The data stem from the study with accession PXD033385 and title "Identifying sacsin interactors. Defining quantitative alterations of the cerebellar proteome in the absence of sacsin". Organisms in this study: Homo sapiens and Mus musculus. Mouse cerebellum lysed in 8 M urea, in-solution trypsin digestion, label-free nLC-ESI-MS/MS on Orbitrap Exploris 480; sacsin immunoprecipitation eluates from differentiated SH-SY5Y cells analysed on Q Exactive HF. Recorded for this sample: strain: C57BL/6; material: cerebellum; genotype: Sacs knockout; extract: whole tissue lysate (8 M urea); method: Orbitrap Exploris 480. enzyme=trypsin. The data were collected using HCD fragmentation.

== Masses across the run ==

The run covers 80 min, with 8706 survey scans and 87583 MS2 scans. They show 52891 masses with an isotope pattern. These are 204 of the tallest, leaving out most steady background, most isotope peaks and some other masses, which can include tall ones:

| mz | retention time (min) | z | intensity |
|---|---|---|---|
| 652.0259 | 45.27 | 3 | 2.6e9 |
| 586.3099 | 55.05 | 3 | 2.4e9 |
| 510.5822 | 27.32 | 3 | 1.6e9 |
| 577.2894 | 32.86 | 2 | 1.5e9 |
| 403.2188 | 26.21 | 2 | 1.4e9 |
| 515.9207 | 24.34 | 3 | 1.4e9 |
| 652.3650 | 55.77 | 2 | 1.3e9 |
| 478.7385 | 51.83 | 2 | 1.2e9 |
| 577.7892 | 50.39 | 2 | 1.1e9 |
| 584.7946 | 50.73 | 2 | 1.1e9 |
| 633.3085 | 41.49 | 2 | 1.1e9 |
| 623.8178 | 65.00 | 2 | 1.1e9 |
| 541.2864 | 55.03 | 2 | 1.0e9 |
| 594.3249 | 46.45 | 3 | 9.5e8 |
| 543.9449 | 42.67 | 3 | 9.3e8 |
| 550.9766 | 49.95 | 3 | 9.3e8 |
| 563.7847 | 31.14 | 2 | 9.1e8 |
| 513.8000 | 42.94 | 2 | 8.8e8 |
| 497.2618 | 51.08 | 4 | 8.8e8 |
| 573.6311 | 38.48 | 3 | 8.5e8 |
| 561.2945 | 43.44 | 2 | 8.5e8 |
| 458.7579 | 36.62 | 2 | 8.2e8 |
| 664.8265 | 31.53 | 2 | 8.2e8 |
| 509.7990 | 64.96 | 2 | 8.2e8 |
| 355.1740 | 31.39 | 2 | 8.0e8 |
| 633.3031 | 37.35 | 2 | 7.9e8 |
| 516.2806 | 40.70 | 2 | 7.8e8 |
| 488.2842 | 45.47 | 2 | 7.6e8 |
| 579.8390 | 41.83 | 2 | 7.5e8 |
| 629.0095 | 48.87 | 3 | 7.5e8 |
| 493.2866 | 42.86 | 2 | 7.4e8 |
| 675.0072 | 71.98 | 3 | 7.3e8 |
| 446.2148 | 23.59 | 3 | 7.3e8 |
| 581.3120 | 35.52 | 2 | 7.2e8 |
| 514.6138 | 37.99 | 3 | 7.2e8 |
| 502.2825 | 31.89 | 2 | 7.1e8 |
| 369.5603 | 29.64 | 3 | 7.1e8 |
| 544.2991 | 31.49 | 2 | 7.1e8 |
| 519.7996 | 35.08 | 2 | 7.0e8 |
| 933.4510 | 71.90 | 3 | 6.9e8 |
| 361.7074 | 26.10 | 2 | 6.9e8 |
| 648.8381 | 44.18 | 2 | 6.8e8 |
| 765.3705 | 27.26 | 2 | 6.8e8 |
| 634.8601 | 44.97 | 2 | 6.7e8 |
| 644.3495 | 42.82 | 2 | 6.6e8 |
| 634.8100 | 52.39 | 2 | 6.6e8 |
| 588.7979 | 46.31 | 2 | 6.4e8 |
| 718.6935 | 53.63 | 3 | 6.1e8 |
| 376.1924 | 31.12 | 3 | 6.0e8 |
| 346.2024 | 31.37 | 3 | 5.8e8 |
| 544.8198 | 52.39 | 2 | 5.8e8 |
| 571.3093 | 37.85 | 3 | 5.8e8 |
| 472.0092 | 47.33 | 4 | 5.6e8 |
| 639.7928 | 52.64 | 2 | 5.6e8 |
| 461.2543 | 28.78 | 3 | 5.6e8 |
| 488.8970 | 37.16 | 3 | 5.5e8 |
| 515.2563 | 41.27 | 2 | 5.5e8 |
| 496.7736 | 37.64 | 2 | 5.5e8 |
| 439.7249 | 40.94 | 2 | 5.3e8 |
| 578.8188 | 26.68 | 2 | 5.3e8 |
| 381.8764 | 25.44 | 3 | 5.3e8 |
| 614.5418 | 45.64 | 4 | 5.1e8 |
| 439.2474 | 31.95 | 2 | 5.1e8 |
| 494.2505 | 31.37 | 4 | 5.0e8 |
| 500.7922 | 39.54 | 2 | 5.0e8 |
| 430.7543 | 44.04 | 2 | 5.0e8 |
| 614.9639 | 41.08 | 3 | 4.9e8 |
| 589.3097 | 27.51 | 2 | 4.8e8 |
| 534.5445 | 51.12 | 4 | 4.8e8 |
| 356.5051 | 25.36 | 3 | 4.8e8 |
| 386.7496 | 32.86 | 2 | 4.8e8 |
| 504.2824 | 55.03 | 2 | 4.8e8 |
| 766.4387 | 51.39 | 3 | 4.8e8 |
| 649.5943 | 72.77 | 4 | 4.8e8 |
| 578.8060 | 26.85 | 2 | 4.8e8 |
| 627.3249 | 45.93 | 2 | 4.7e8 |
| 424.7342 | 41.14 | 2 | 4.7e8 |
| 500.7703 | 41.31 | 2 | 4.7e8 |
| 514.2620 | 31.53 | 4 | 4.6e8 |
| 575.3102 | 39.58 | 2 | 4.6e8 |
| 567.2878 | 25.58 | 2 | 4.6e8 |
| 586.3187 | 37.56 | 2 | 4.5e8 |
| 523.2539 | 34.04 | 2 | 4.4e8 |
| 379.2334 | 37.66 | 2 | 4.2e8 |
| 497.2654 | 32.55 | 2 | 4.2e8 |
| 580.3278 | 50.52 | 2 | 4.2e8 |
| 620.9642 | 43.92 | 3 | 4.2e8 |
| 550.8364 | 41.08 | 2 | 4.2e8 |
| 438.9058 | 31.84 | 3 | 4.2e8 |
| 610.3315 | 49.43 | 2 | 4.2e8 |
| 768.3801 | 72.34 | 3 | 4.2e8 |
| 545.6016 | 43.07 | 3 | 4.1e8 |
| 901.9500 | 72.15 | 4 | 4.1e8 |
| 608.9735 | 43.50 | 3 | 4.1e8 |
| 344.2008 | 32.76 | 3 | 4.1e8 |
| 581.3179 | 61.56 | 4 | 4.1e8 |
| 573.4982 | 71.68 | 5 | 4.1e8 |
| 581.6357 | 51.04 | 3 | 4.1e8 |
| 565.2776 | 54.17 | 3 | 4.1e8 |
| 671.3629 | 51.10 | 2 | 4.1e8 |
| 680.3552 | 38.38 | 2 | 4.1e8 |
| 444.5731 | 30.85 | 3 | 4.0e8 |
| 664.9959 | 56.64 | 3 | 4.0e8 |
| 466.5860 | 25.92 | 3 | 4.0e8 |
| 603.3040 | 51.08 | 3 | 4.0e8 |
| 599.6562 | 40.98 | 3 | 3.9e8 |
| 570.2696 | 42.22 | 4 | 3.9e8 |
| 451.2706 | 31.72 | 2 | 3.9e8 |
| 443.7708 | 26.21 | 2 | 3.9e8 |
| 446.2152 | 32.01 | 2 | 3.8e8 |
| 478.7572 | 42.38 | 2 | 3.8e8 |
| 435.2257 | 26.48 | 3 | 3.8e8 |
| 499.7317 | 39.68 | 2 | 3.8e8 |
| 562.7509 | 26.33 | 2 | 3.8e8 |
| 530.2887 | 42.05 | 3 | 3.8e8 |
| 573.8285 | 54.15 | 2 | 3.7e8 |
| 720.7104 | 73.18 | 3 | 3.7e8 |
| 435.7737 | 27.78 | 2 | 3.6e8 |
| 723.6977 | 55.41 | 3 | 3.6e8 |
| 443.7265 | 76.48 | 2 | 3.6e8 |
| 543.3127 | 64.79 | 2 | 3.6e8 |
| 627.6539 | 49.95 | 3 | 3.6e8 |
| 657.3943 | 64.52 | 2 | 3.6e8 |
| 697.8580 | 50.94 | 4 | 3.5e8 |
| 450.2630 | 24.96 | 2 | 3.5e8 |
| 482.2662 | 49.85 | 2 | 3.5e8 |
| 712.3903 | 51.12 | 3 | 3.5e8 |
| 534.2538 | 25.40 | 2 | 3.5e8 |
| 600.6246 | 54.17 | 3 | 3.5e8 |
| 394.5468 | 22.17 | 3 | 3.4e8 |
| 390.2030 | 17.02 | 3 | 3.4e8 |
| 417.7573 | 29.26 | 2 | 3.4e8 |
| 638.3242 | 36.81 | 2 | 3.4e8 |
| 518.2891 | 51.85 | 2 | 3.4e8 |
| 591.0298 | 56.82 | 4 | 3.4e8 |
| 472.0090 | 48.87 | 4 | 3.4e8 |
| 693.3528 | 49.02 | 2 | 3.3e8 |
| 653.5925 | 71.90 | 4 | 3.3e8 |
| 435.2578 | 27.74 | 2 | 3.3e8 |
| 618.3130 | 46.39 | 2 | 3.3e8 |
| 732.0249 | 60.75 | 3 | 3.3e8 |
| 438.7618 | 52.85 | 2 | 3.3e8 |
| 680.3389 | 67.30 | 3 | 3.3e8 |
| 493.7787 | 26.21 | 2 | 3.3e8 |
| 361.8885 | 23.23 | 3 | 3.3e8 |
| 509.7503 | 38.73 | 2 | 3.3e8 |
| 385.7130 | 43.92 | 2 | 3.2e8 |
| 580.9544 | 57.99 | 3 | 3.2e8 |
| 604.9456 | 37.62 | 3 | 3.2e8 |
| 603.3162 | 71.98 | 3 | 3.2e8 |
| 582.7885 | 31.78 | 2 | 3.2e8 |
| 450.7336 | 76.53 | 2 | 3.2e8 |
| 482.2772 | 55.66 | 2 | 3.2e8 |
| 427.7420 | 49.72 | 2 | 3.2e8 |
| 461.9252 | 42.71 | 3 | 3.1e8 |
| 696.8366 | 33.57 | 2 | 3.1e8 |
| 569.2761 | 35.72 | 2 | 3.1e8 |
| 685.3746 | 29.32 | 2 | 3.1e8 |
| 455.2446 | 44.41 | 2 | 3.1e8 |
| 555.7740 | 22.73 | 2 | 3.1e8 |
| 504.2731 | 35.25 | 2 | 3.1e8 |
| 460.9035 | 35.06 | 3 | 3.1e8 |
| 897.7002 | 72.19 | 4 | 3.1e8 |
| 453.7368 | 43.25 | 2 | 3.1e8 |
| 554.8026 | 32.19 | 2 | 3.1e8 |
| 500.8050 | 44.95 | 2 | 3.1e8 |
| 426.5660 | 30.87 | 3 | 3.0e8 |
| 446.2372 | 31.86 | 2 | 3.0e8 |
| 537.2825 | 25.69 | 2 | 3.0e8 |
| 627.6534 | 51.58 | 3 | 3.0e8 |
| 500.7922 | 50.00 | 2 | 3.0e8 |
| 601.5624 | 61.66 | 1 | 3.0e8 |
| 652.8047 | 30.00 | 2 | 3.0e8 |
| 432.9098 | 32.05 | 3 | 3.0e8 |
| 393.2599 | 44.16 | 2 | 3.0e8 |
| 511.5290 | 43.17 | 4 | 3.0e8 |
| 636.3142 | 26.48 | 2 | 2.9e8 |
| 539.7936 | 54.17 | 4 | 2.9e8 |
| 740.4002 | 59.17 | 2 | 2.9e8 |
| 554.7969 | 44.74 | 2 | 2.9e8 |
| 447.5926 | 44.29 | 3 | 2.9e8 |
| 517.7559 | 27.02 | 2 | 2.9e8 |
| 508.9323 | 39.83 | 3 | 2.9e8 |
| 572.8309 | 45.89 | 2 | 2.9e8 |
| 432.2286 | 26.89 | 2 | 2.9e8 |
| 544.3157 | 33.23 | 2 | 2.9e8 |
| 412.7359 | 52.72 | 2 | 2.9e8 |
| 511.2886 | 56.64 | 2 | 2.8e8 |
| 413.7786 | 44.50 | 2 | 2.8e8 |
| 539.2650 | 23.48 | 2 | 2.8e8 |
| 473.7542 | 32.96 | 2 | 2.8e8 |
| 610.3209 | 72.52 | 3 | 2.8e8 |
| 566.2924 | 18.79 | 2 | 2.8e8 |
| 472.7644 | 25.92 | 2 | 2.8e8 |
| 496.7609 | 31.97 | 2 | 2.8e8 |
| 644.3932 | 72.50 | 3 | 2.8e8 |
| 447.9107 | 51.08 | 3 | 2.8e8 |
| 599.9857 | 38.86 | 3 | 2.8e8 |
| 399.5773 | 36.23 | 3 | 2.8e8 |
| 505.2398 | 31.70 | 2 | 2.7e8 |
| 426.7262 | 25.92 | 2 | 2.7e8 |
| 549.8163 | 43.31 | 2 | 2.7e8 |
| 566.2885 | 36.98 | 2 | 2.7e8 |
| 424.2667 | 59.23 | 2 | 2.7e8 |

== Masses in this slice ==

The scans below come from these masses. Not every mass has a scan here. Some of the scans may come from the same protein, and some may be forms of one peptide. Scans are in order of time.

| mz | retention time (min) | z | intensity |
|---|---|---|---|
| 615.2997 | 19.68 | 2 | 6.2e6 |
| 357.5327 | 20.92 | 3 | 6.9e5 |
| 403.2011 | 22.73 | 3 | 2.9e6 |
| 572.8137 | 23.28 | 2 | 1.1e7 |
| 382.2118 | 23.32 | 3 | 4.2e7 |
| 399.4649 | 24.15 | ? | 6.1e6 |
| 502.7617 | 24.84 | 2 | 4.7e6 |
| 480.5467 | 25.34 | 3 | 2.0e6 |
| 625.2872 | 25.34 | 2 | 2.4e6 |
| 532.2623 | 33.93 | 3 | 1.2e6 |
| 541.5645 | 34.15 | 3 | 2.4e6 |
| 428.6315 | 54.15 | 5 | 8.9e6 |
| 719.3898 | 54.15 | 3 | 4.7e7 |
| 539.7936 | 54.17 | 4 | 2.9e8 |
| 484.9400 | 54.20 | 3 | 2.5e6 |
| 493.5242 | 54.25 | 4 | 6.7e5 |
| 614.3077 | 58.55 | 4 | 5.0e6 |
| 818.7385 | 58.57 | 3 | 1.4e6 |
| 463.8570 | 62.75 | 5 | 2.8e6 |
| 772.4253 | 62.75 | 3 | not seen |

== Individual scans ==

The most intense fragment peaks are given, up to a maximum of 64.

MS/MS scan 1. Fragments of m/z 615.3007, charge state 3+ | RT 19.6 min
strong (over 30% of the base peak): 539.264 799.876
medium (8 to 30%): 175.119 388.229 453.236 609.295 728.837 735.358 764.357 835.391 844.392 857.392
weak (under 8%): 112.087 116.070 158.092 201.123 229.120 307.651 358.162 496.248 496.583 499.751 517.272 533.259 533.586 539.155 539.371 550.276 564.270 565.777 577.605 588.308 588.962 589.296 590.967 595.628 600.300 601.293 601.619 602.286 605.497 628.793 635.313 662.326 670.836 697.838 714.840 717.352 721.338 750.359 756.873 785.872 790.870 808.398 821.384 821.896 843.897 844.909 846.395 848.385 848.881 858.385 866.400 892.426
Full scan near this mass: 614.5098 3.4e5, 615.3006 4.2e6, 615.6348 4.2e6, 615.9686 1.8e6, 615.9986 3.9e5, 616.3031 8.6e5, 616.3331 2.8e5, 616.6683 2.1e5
Ranked matches:
  LDEEARQREEAEAAAR [0.99]
From: Neurofilament heavy polypeptide (Nefh, P19246)
Assigned peaks: 539.264 is y14(3+), 799.876 is b14(2+), 857.392 is y15-17(2+), 175.119 is y1, 835.391 is b15(2+), 735.358 is y13-17(2+), 728.837 is b12(2+), 388.229 is y4, 609.295 is precursor-18(3+), 764.357 is b13(2+), 496.583 is y13(3+) iso1, 588.308 is y6, 496.248 is y13(3+), 565.777 is y10(2+), 670.836 is y12-17(2+), 628.793 is b10(2+), 229.120 is b2, 201.123 is a2, 846.395 is y8, 577.605 is y15(3+), 499.751 is b8(2+), 158.092 is y1-17, 717.352 is y7, 790.870 is b14-18(2+), 112.087 is imm R-17, 564.270 is b9(2+), 635.313 is y11-17(2+), 808.398 is y14(2+), 517.272 is y5, 358.162 is b3

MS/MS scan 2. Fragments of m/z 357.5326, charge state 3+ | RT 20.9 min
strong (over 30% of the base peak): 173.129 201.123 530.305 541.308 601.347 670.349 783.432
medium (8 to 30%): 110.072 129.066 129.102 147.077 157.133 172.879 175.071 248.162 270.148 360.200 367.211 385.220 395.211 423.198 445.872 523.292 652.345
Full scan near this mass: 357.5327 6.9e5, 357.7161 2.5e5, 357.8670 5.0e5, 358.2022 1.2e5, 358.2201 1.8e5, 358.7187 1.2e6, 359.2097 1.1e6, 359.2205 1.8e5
Ranked matches:
  LSSLEGVHTK [0.99]
From: Nischarin (Nisch, Q80TM9)
Assigned peaks: 173.129 is a2, 670.349 is y6, 541.308 is y5, 783.432 is y7, 201.123 is b2, 652.345 is y6-18, 147.077 is int(SS-28), 175.071 is int(SS), 270.148 is b3-18, 385.220 is y3, 367.211 is y3-18, 110.072 is imm H, 423.198 is int(EGVH), 129.102 is y1-18, 248.162 is y2, 523.292 is y5-18

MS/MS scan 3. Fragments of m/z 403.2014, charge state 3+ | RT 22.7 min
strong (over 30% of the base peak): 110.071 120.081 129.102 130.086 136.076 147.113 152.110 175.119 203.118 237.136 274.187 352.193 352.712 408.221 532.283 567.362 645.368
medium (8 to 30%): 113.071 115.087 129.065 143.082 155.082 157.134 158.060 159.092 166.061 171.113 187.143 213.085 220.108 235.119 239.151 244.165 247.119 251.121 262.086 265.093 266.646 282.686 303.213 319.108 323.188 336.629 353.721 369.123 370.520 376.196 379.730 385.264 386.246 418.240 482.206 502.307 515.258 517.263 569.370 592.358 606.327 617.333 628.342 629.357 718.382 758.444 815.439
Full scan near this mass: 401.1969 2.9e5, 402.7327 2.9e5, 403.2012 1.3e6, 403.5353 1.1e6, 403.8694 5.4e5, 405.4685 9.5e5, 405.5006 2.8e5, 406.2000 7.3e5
Ranked matches:
  M(+15.99)NGMLLNDRK [0.98]
From: Polyadenylate-binding protein 1 (Pabpc1, P29341) (or a close relative)
Assigned peaks: 532.283 is y4, 129.102 is y1-18, 147.113 is y1, 645.368 is y5, 130.086 is y1-17, 152.110 is y2(2+), 303.213 is y2, 323.188 is y5(2+), 758.444 is y6, 379.730 is y6(2+), 515.258 is y4-17, 418.240 is y3, 262.086 is b2, 319.108 is b3, 628.342 is y5-17, 266.646 is y4(2+)

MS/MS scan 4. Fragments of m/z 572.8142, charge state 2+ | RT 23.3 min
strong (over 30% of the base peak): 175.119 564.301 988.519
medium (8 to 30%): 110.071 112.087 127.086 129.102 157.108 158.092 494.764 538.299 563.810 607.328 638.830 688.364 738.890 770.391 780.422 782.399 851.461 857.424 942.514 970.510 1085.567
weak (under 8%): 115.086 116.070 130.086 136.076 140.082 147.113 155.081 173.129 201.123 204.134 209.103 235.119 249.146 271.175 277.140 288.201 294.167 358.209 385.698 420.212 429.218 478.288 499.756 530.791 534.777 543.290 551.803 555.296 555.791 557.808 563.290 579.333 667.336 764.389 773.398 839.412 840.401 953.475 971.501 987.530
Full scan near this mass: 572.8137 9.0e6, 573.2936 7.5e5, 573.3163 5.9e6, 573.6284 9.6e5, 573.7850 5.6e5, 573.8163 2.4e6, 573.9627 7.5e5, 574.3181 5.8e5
Ranked matches:
  RHALEYSLR [0.99]
From: Limbic system-associated membrane protein (Lsamp, Q8BLK3)
Assigned peaks: 564.301 is precursor-17(2+), 988.519 is y8, 175.119 is y1, 157.108 is y1-18, 851.461 is y7, 970.510 is b8, 942.514 is a8, 607.328 is b5, 857.424 is b7, 538.299 is y4, 494.764 is y8(2+), 110.071 is imm H, 780.422 is y6, 112.087 is imm R-17, 563.810 is precursor-18(2+), 158.092 is y1-17, 770.391 is b6, 839.412 is b7-18, 271.175 is y2-17, 971.501 is y8-17, 420.212 is b7-18(2+), 277.140 is b2-17, 429.218 is b7(2+), 136.076 is imm Y, 201.123 is int(SL), 840.401 is b7-17, 667.336 is y5, 173.129 is int(SL-28), 209.103 is int(HA), 478.288 is b4, 288.201 is y2, 358.209 is y3-17, 953.475 is b8-17, 294.167 is b2, 385.698 is b6(2+), 579.333 is a5

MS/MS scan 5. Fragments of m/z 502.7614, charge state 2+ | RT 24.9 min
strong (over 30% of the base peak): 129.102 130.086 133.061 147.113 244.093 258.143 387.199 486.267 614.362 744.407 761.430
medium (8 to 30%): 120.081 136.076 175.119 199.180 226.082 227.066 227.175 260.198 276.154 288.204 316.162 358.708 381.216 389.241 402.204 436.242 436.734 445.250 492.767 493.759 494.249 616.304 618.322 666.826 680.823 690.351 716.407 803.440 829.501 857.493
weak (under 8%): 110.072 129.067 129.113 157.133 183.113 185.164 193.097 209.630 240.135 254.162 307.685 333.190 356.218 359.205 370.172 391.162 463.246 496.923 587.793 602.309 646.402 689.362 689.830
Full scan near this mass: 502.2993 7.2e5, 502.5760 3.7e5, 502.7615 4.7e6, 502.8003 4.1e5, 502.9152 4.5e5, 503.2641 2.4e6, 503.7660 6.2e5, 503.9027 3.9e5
Ranked matches:
  DQFKVPRD [0.99]
From: Hydroxyacylglutathione hydrolase, mitochondrial (Hagh, Q99KB8)
Assigned peaks: 761.430 is y6, 244.093 is b2, 614.362 is y5, 486.267 is y4, 387.199 is y3, 744.407 is y6-17, 436.242 is b7(2+), 436.734 is y7-17(2+), 120.081 is imm F, 227.066 is b2-17, 445.250 is y7(2+), 381.216 is y6(2+), 226.082 is b2-18, 618.322 is b5, 494.249 is precursor-17(2+), 493.759 is precursor-18(2+), 307.685 is y5(2+), 370.172 is y3-17, 391.162 is b3, 254.162 is int(PR), 129.113 is imm R

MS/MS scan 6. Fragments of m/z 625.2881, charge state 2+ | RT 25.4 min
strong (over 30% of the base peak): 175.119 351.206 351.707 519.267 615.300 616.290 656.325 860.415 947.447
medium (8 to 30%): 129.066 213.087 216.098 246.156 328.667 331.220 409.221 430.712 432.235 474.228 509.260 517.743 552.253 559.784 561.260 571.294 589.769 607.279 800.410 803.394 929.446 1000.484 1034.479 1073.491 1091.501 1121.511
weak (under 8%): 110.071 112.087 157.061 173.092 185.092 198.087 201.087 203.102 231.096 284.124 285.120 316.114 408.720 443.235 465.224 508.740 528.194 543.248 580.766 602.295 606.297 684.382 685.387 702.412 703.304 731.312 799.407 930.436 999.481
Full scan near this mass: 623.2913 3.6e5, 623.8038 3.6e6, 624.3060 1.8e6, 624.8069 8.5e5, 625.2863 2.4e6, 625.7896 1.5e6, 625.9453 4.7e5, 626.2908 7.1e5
Ranked matches:
  AGSSSGFHSWAR [0.99]
From: Neurofilament heavy polypeptide (Nefh, P19246)
Assigned peaks: 860.415 is y7, 656.325 is y5, 175.119 is y1, 947.447 is y8, 519.267 is y4, 561.260 is y10(2+), 517.743 is y9(2+), 1034.479 is y9, 589.769 is y11(2+), 474.228 is y8(2+), 803.394 is y6, 129.066 is b2, 430.712 is y7(2+), 432.235 is y3, 216.098 is b3, 552.253 is y10-18(2+), 1121.511 is y10, 246.156 is y2, 112.087 is imm R-17, 110.071 is imm H, 508.740 is y9-18(2+), 198.087 is b3-18, 285.120 is b4-18, 731.312 is b8, 580.766 is y11-18(2+), 465.224 is y8-18(2+)

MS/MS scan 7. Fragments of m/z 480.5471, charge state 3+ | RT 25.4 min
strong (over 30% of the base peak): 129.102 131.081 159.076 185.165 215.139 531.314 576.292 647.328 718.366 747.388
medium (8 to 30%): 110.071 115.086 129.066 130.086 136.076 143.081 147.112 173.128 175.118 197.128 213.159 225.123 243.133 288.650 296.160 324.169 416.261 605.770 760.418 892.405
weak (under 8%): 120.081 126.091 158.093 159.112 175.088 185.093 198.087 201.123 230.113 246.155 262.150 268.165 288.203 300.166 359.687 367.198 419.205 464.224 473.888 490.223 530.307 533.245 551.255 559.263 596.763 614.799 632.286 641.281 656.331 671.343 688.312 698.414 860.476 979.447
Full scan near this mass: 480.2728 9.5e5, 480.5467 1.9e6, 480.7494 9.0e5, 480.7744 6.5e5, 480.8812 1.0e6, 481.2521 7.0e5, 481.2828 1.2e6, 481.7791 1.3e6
Ranked matches:
  SAAGSSSGFHSW(+31.99)AR [0.90]
From: Neurofilament heavy polypeptide (Nefh, P19246)
Assigned peaks: 131.081 is a2, 159.076 is b2, 175.118 is y1, 110.071 is imm H, 605.770 is y11(2+), 892.405 is y7, 533.245 is y4-18, 641.281 is y12(2+), 120.081 is imm F, 688.312 is y5, 230.113 is b3, 490.223 is y8(2+), 246.155 is y2, 551.255 is y4, 979.447 is y8, 158.093 is y1-17, 632.286 is y12-18(2+), 596.763 is y11-18(2+), 464.224 is y3

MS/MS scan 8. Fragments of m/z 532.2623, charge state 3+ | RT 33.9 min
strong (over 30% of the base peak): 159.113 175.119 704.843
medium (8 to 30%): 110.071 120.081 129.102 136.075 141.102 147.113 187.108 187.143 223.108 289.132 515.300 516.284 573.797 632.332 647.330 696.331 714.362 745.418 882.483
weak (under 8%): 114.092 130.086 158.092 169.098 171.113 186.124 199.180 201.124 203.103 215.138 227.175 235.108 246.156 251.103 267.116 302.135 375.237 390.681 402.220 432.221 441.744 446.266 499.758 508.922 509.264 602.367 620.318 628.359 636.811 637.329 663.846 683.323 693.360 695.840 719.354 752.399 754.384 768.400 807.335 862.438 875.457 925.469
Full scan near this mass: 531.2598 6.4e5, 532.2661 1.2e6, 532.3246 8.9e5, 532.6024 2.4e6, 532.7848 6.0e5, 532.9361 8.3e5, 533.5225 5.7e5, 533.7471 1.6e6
Ranked matches:
  SVDFN(+0.98)RGTDNITVR [0.99]
From: Limbic system-associated membrane protein (Lsamp, Q8BLK3)
Assigned peaks: 704.843 is y12(2+), 159.113 is a2, 175.119 is y1, 647.330 is y11(2+), 187.108 is b2, 187.143 is int(IT-28), 516.284 is y9(2+), 696.331 is y12-17(2+), 573.797 is y10(2+), 120.081 is imm F, 602.367 is y5, 375.237 is y3, 158.092 is y1-17, 169.098 is b2-18, 695.840 is y12-18(2+), 875.457 is y8, 754.384 is y13(2+), 201.124 is int(TV), 302.135 is b3, 215.138 is int(IT)

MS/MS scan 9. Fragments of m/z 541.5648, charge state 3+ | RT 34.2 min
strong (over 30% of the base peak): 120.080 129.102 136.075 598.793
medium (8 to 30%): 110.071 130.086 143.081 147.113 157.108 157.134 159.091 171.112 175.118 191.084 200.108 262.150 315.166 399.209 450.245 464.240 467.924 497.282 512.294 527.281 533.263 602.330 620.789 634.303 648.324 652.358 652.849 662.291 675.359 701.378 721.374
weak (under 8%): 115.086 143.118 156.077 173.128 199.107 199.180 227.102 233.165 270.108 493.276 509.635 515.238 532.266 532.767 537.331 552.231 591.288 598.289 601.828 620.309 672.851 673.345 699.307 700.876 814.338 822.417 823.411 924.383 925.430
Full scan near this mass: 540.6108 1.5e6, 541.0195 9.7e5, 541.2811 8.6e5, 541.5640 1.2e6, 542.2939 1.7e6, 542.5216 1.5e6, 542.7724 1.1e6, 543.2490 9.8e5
Ranked matches:
  RMTGSEFDFEEM(+15.99)K [0.90]
From: Rab GDP dissociation inhibitor beta (Gdi2, Q61598)
Assigned peaks: 120.080 is imm F, 129.102 is y1-18, 662.291 is b6, 147.113 is y1, 130.086 is y1-17, 924.383 is b8, 515.238 is b5-18, 699.307 is y5, 814.338 is y6, 552.231 is y4

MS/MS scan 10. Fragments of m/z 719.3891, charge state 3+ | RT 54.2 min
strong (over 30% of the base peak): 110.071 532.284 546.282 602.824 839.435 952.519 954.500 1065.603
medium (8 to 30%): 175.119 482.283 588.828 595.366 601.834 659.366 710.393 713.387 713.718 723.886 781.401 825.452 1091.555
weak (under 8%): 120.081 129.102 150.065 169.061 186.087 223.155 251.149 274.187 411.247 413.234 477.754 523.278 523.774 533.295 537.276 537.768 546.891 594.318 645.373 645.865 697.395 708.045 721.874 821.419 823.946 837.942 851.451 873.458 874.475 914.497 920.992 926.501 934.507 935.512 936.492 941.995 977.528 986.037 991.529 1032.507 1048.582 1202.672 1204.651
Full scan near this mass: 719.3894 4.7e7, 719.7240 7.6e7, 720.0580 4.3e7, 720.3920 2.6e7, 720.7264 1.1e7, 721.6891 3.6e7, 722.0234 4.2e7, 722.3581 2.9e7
Ranked matches:
  GQLRLEQEHLLEDIAHVR [0.99]
From: Neurofilament heavy polypeptide (Nefh, P19246)
Assigned peaks: 546.282 is b9(2+), 952.519 is y8, 954.500 is b8, 839.435 is y7, 110.071 is imm H, 602.824 is b10(2+), 1065.603 is y9, 781.401 is b13(2+), 710.393 is y6, 595.366 is y5, 713.718 is precursor-17(3+), 659.366 is b11(2+), 723.886 is b12(2+), 1091.555 is b9, 713.387 is precursor-18(3+), 482.283 is y4, 175.119 is y1, 601.834 is y10(2+), 825.452 is b7, 926.501 is a8, 697.395 is b6, 873.458 is b15(2+), 411.247 is y3, 837.942 is b14(2+), 186.087 is b2, 251.149 is int(HL), 1202.672 is y10, 537.768 is b9-17(2+), 851.451 is y14(2+), 537.276 is b9-18(2+), 941.995 is b16(2+), 274.187 is y2, 821.419 is y7-18, 477.754 is b8(2+), 169.061 is b2-17, 977.528 is y16-17(2+), 936.492 is b8-18, 986.037 is y16(2+), 413.234 is b7(2+), 991.529 is b17(2+), 1204.651 is b10, 934.507 is y8-18, 721.874 is y12-17(2+), 223.155 is int(HL-28), 1048.582 is y9-17, 920.992 is y15-17(2+)

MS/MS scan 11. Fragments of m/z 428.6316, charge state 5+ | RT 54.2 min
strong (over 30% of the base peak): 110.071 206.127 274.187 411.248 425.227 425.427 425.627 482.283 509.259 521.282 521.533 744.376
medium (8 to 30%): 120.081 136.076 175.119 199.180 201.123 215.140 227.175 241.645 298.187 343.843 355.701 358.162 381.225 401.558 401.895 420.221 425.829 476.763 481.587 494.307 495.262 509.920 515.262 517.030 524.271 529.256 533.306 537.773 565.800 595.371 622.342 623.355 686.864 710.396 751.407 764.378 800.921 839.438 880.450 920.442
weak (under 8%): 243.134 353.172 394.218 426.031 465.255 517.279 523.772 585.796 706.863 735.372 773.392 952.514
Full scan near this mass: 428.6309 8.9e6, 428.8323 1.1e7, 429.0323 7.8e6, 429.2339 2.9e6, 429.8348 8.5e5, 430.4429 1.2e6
Ranked matches:
  GQ(-17.03)LRLEQEHLLEDIAHVR [0.35]
  GQLRLEQ(-17.03)EHLLEDIAHVR [0.35]
From: Neurofilament heavy polypeptide (Nefh, P19246), if the peptide is right
Assigned peaks (best match): 110.071 is imm H, 411.248 is y3, 482.283 is y4, 425.427 is precursor-17(5+) iso1, 425.627 is precursor-17(5+) iso2, 425.227 is precursor-17(5+), 206.127 is y3(2+), 274.187 is y2, 241.645 is y4(2+), 175.119 is y1, 529.256 is b9-17(2+), 298.187 is y5(2+), 764.378 is b13-17(2+), 710.396 is y6, 420.221 is y7(2+), 476.763 is y8(2+), 839.438 is y7, 425.829 is precursor-17(5+) iso3, 595.371 is y5, 381.225 is int(Q(-17.03)LR), 920.442 is b8-17, 199.180 is int(LL-28), 537.773 is b9(2+), 358.162 is int(LED), 533.306 is y9(2+), 215.140 is int(LE-28), 227.175 is int(LL), 355.701 is y6(2+), 401.895 is y10(3+) iso1, 494.307 is int(Q(-17.03)LRL), 401.558 is y10(3+), 706.863 is b12-17(2+), 465.255 is y4-17, 952.514 is y8, 243.134 is int(LE), 585.796 is b10-17(2+), 394.218 is y3-17

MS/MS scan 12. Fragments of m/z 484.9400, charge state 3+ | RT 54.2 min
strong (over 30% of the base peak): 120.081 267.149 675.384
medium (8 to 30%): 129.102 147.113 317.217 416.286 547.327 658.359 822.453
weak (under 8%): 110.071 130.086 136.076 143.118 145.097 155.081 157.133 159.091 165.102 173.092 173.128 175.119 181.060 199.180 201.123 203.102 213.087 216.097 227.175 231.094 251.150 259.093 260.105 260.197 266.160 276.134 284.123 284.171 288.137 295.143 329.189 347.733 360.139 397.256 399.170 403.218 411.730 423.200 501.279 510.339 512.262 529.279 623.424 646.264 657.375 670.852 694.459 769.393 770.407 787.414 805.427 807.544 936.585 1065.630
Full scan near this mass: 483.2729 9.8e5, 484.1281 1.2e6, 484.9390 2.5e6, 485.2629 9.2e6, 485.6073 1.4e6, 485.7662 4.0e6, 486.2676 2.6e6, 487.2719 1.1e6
Ranked matches:
  SQATEELAILIHK [0.99]
From: Short transient receptor potential channel 3 (Trpc3, Q9QZC1)
Assigned peaks: 267.149 is y2-17, 147.113 is y1, 129.102 is y1-18, 694.459 is y6, 284.171 is y2, 216.097 is b2, 130.086 is y1-17, 110.071 is imm H, 510.339 is y4, 623.424 is y5, 807.544 is y7, 936.585 is y8, 397.256 is y3, 266.160 is y2-18, 360.139 is int(TEE), 646.264 is b6, 1065.630 is y9, 347.733 is y6(2+)
Another precursor seems to contribute: FFQMVGLK/2 at m/z 485.26, with 260.197 is y2, 295.143 is b2, 317.217 is y3, 416.286 is y4, 423.200 is b3, 547.327 is y5, 675.384 is y6, 822.453 is y7

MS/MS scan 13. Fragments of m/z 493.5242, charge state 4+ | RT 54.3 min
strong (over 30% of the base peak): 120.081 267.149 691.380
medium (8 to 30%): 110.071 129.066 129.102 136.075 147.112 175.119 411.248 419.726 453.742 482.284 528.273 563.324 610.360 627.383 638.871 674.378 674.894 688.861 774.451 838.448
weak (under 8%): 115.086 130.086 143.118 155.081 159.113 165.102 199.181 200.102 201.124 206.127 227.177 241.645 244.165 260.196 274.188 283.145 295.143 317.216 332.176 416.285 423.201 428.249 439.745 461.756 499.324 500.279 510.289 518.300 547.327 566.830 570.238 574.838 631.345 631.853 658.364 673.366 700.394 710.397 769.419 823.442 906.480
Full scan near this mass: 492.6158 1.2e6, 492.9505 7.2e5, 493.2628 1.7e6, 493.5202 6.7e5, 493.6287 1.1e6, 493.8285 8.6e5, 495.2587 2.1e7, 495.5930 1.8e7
Compared with scan 10, the neutral mass is about 185.08 Da lighter. Shared peaks include scan 10's y1, y2, y3, y4 and y6. Moved by the same mass, divided by the ion's charge: scan 10's b8 to 769.419 (b6 here), b9 to 906.480 (b7 here), b9(2+) to 453.742 (b7(2+) here), b10(2+) to 510.289 (b8(2+) here), b11(2+) to 566.830 (b9(2+) here).
Ranked matches:
  LRLEQEHLLEDIAHVR [0.99]
From: Neurofilament heavy polypeptide (Nefh, P19246)
Assigned peaks: 688.861 is b11(2+), 110.071 is imm H, 411.248 is y3, 482.284 is y4, 175.119 is y1, 453.742 is b7(2+), 206.127 is y3(2+), 769.419 is b6, 510.289 is b8(2+), 274.188 is y2, 906.480 is b7, 241.645 is y4(2+), 631.345 is b10(2+), 566.830 is b9(2+), 710.397 is y6

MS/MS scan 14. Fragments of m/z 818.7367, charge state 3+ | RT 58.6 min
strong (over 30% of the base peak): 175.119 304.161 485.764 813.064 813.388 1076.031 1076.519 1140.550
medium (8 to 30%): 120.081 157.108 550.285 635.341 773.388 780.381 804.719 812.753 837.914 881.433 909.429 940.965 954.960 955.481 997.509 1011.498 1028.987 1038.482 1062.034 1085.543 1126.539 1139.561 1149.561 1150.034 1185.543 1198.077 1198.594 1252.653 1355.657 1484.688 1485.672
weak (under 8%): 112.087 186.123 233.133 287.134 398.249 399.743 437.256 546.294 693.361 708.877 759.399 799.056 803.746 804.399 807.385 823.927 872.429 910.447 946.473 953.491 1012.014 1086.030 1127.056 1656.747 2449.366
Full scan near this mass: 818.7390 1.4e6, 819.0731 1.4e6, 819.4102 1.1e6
Ranked matches:
  RQLPFRGDEGIFEESFIEER [0.99]
From: Sorting nexin-12 (SNX12, Q9UMY4, Homo sapiens)
Assigned peaks: 813.064 is precursor-17(3+), 1076.031 is b18(2+), 485.764 is b8(2+), 1076.519 is y18-18(2+), 304.161 is y2, 1140.550 is b19(2+), 175.119 is y1, 550.285 is b9(2+), 1484.688 is y12, 1149.561 is y19(2+), 1185.543 is y9, 954.960 is b16(2+), 120.081 is imm F, 837.914 is b14(2+), 780.381 is y6, 909.429 is y7, 1355.657 is y11, 773.388 is b13(2+), 1139.561 is b10-17, 1038.482 is y8, 1011.498 is b17(2+), 635.341 is b11(2+), 157.108 is y1-18, 1085.543 is y18(2+), 1028.987 is y17(2+), 881.433 is b15(2+), 1252.653 is b11-17, 708.877 is b12(2+), 399.743 is b6(2+), 1656.747 is y14, 872.429 is b15-18(2+), 953.491 is b8-17, 398.249 is b3, 287.134 is y2-17, 112.087 is imm R-17, 693.361 is y5, 546.294 is y4

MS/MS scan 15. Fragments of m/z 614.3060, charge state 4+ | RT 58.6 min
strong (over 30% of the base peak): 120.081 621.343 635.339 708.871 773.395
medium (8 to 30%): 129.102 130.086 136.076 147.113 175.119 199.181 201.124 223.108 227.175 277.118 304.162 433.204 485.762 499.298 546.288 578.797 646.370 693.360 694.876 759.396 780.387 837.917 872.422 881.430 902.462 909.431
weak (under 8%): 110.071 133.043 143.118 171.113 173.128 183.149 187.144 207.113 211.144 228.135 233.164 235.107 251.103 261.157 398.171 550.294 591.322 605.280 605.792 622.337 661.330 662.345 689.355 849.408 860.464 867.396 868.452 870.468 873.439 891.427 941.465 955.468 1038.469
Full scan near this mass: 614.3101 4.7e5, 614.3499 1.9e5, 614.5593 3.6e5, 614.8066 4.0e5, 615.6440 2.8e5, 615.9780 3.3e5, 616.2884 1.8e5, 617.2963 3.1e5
The same neutral mass as scan 14, at another charge and at about the same time. Recurring here: scan 14's b15(2+), y1, y2, y4, y5, y6, y7 and y8.
Ranked matches:
  RQLPFRGDEGIFEESFIEER [0.99]
From: Sorting nexin-12 (SNX12, Q9UMY4, Homo sapiens)
Assigned peaks: 120.081 is imm F, 635.339 is b11(2+), 708.871 is b12(2+), 773.395 is b13(2+), 780.387 is y6, 546.288 is y4, 578.797 is b10(2+), 433.204 is y3, 872.422 is b15-18(2+), 693.360 is y5, 909.431 is y7, 837.917 is b14(2+), 175.119 is y1, 881.430 is b15(2+), 304.162 is y2, 277.118 is int(FE), 485.762 is b8(2+), 1038.469 is y8, 233.164 is int(IF-28), 183.149 is int(LP-28), 261.157 is int(IF), 207.113 is int(SF-28), 143.118 is int(GI-28), 235.107 is int(SF), 891.427 is y7-18, 171.113 is int(GI), 211.144 is int(LP)

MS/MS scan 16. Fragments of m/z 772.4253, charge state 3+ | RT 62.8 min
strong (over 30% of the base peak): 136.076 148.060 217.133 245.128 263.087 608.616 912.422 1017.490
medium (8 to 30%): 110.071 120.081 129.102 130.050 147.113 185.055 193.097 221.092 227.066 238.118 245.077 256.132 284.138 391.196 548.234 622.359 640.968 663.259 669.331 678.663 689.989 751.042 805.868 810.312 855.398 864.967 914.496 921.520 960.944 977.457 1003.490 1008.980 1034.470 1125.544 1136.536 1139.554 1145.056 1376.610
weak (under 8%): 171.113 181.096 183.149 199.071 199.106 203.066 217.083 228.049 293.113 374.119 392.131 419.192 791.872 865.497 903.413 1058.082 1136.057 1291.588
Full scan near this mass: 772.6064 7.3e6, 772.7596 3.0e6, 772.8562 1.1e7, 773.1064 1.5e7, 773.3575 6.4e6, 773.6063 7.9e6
Ranked matches:
  LSSSIVHEIDSILGNKPYSKK [0.90]
From: Voltage-gated potassium channel subunit beta-2 (Kcnab2, P62482)
Assigned peaks: 136.076 is imm Y, 129.102 is y1-18, 864.967 is y15(2+), 921.520 is y8, 110.071 is imm H, 914.496 is y16(2+), 147.113 is y1, 622.359 is y5, 1058.082 is y19(2+)

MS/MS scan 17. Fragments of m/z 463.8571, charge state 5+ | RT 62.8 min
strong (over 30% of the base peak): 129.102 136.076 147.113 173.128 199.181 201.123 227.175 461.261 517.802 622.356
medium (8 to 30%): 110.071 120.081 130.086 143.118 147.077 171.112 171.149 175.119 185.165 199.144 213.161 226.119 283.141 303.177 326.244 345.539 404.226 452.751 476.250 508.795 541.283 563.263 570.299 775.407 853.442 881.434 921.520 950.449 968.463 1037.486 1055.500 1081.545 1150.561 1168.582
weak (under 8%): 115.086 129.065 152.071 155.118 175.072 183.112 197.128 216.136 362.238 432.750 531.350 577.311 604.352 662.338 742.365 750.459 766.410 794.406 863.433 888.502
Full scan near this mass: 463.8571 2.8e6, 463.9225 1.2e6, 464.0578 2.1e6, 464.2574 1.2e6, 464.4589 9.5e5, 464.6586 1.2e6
Same neutral mass as scan 16, in a different charge state and at about the same time. The peaks in common include scan 16's y1, y5 and y8.
Ranked matches:
  LSSSIVHEIDSILGNKPYSKK [0.99]
From: Voltage-gated potassium channel subunit beta-2 (Kcnab2, P62482)
Assigned peaks: 517.802 is y9(2+), 461.261 is y8(2+), 129.102 is y1-18, 622.356 is y5, 199.181 is int(IL-28), 201.123 is b2, 136.076 is imm Y, 147.113 is y1, 227.175 is int(IL), 173.128 is a2, 130.086 is y1-17, 1150.561 is b11-18, 147.077 is int(SS-28), 921.520 is y8, 452.751 is y8-17(2+), 853.442 is b8, 1168.582 is b11, 213.161 is int(IV), 110.071 is imm H, 345.539 is y9(3+), 171.112 is int(LG), 541.283 is b10(2+), 185.165 is int(IV-28), 143.118 is int(LG-28), 1081.545 is b10, 508.795 is y9-18(2+), 476.250 is int(KPYS), 216.136 is int(SK), 175.072 is int(SS), 604.352 is y5-18, 750.459 is y6, 432.750 is y7(2+), 362.238 is y3, 183.112 is b2-18

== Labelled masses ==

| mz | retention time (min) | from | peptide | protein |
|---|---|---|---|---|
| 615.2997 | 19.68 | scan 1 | LDEEARQREEAEAAAR | Nefh |
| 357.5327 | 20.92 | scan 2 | LSSLEGVHTK | Nisch |
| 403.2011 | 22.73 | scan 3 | M(+15.99)NGMLLNDRK | Pabpc1 (or a close relative) |
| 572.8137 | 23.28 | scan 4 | RHALEYSLR | Lsamp |
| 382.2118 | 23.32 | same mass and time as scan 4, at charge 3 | RHALEYSLR | Lsamp |
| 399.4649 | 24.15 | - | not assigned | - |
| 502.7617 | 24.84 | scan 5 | DQFKVPRD | Hagh |
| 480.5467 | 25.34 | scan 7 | SAAGSSSGFHSW(+31.99)AR | Nefh |
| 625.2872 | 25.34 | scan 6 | AGSSSGFHSWAR | Nefh |
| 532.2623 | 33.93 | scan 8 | SVDFN(+0.98)RGTDNITVR | Lsamp |
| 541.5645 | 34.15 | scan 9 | RMTGSEFDFEEM(+15.99)K | Gdi2 |
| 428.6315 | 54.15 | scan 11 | GQ(-17.03)LRLEQEHLLEDIAHVR (only a guess) | Nefh, if the peptide is right |
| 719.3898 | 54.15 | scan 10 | GQLRLEQEHLLEDIAHVR | Nefh |
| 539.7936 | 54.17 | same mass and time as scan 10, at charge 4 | GQLRLEQEHLLEDIAHVR | Nefh |
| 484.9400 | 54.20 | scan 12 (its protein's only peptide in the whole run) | SQATEELAILIHK | Trpc3 (rests on one peptide) |
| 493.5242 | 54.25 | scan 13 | LRLEQEHLLEDIAHVR | Nefh |
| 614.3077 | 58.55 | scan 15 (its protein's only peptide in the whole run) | RQLPFRGDEGIFEESFIEER | SNX12 (rests on one peptide) |
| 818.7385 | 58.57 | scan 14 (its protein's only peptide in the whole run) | RQLPFRGDEGIFEESFIEER | SNX12 (rests on one peptide) |
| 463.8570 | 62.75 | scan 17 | LSSSIVHEIDSILGNKPYSKK | Kcnab2 |
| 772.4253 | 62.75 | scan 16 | LSSSIVHEIDSILGNKPYSKK | Kcnab2 |

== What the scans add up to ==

- Scans 1, 6, 7, 10 and 13: 5 peptides of Neurofilament heavy polypeptide (Nefh, P19246). These scans cover residues 39-52, 163-180 and 183-198 of its 1090 residues. Scan 11 may belong here too.
- Scans 4 and 8: 2 peptides of Limbic system-associated membrane protein (Lsamp, Q8BLK3). These scans cover residues 31-44 and 89-97 of its 341 residues.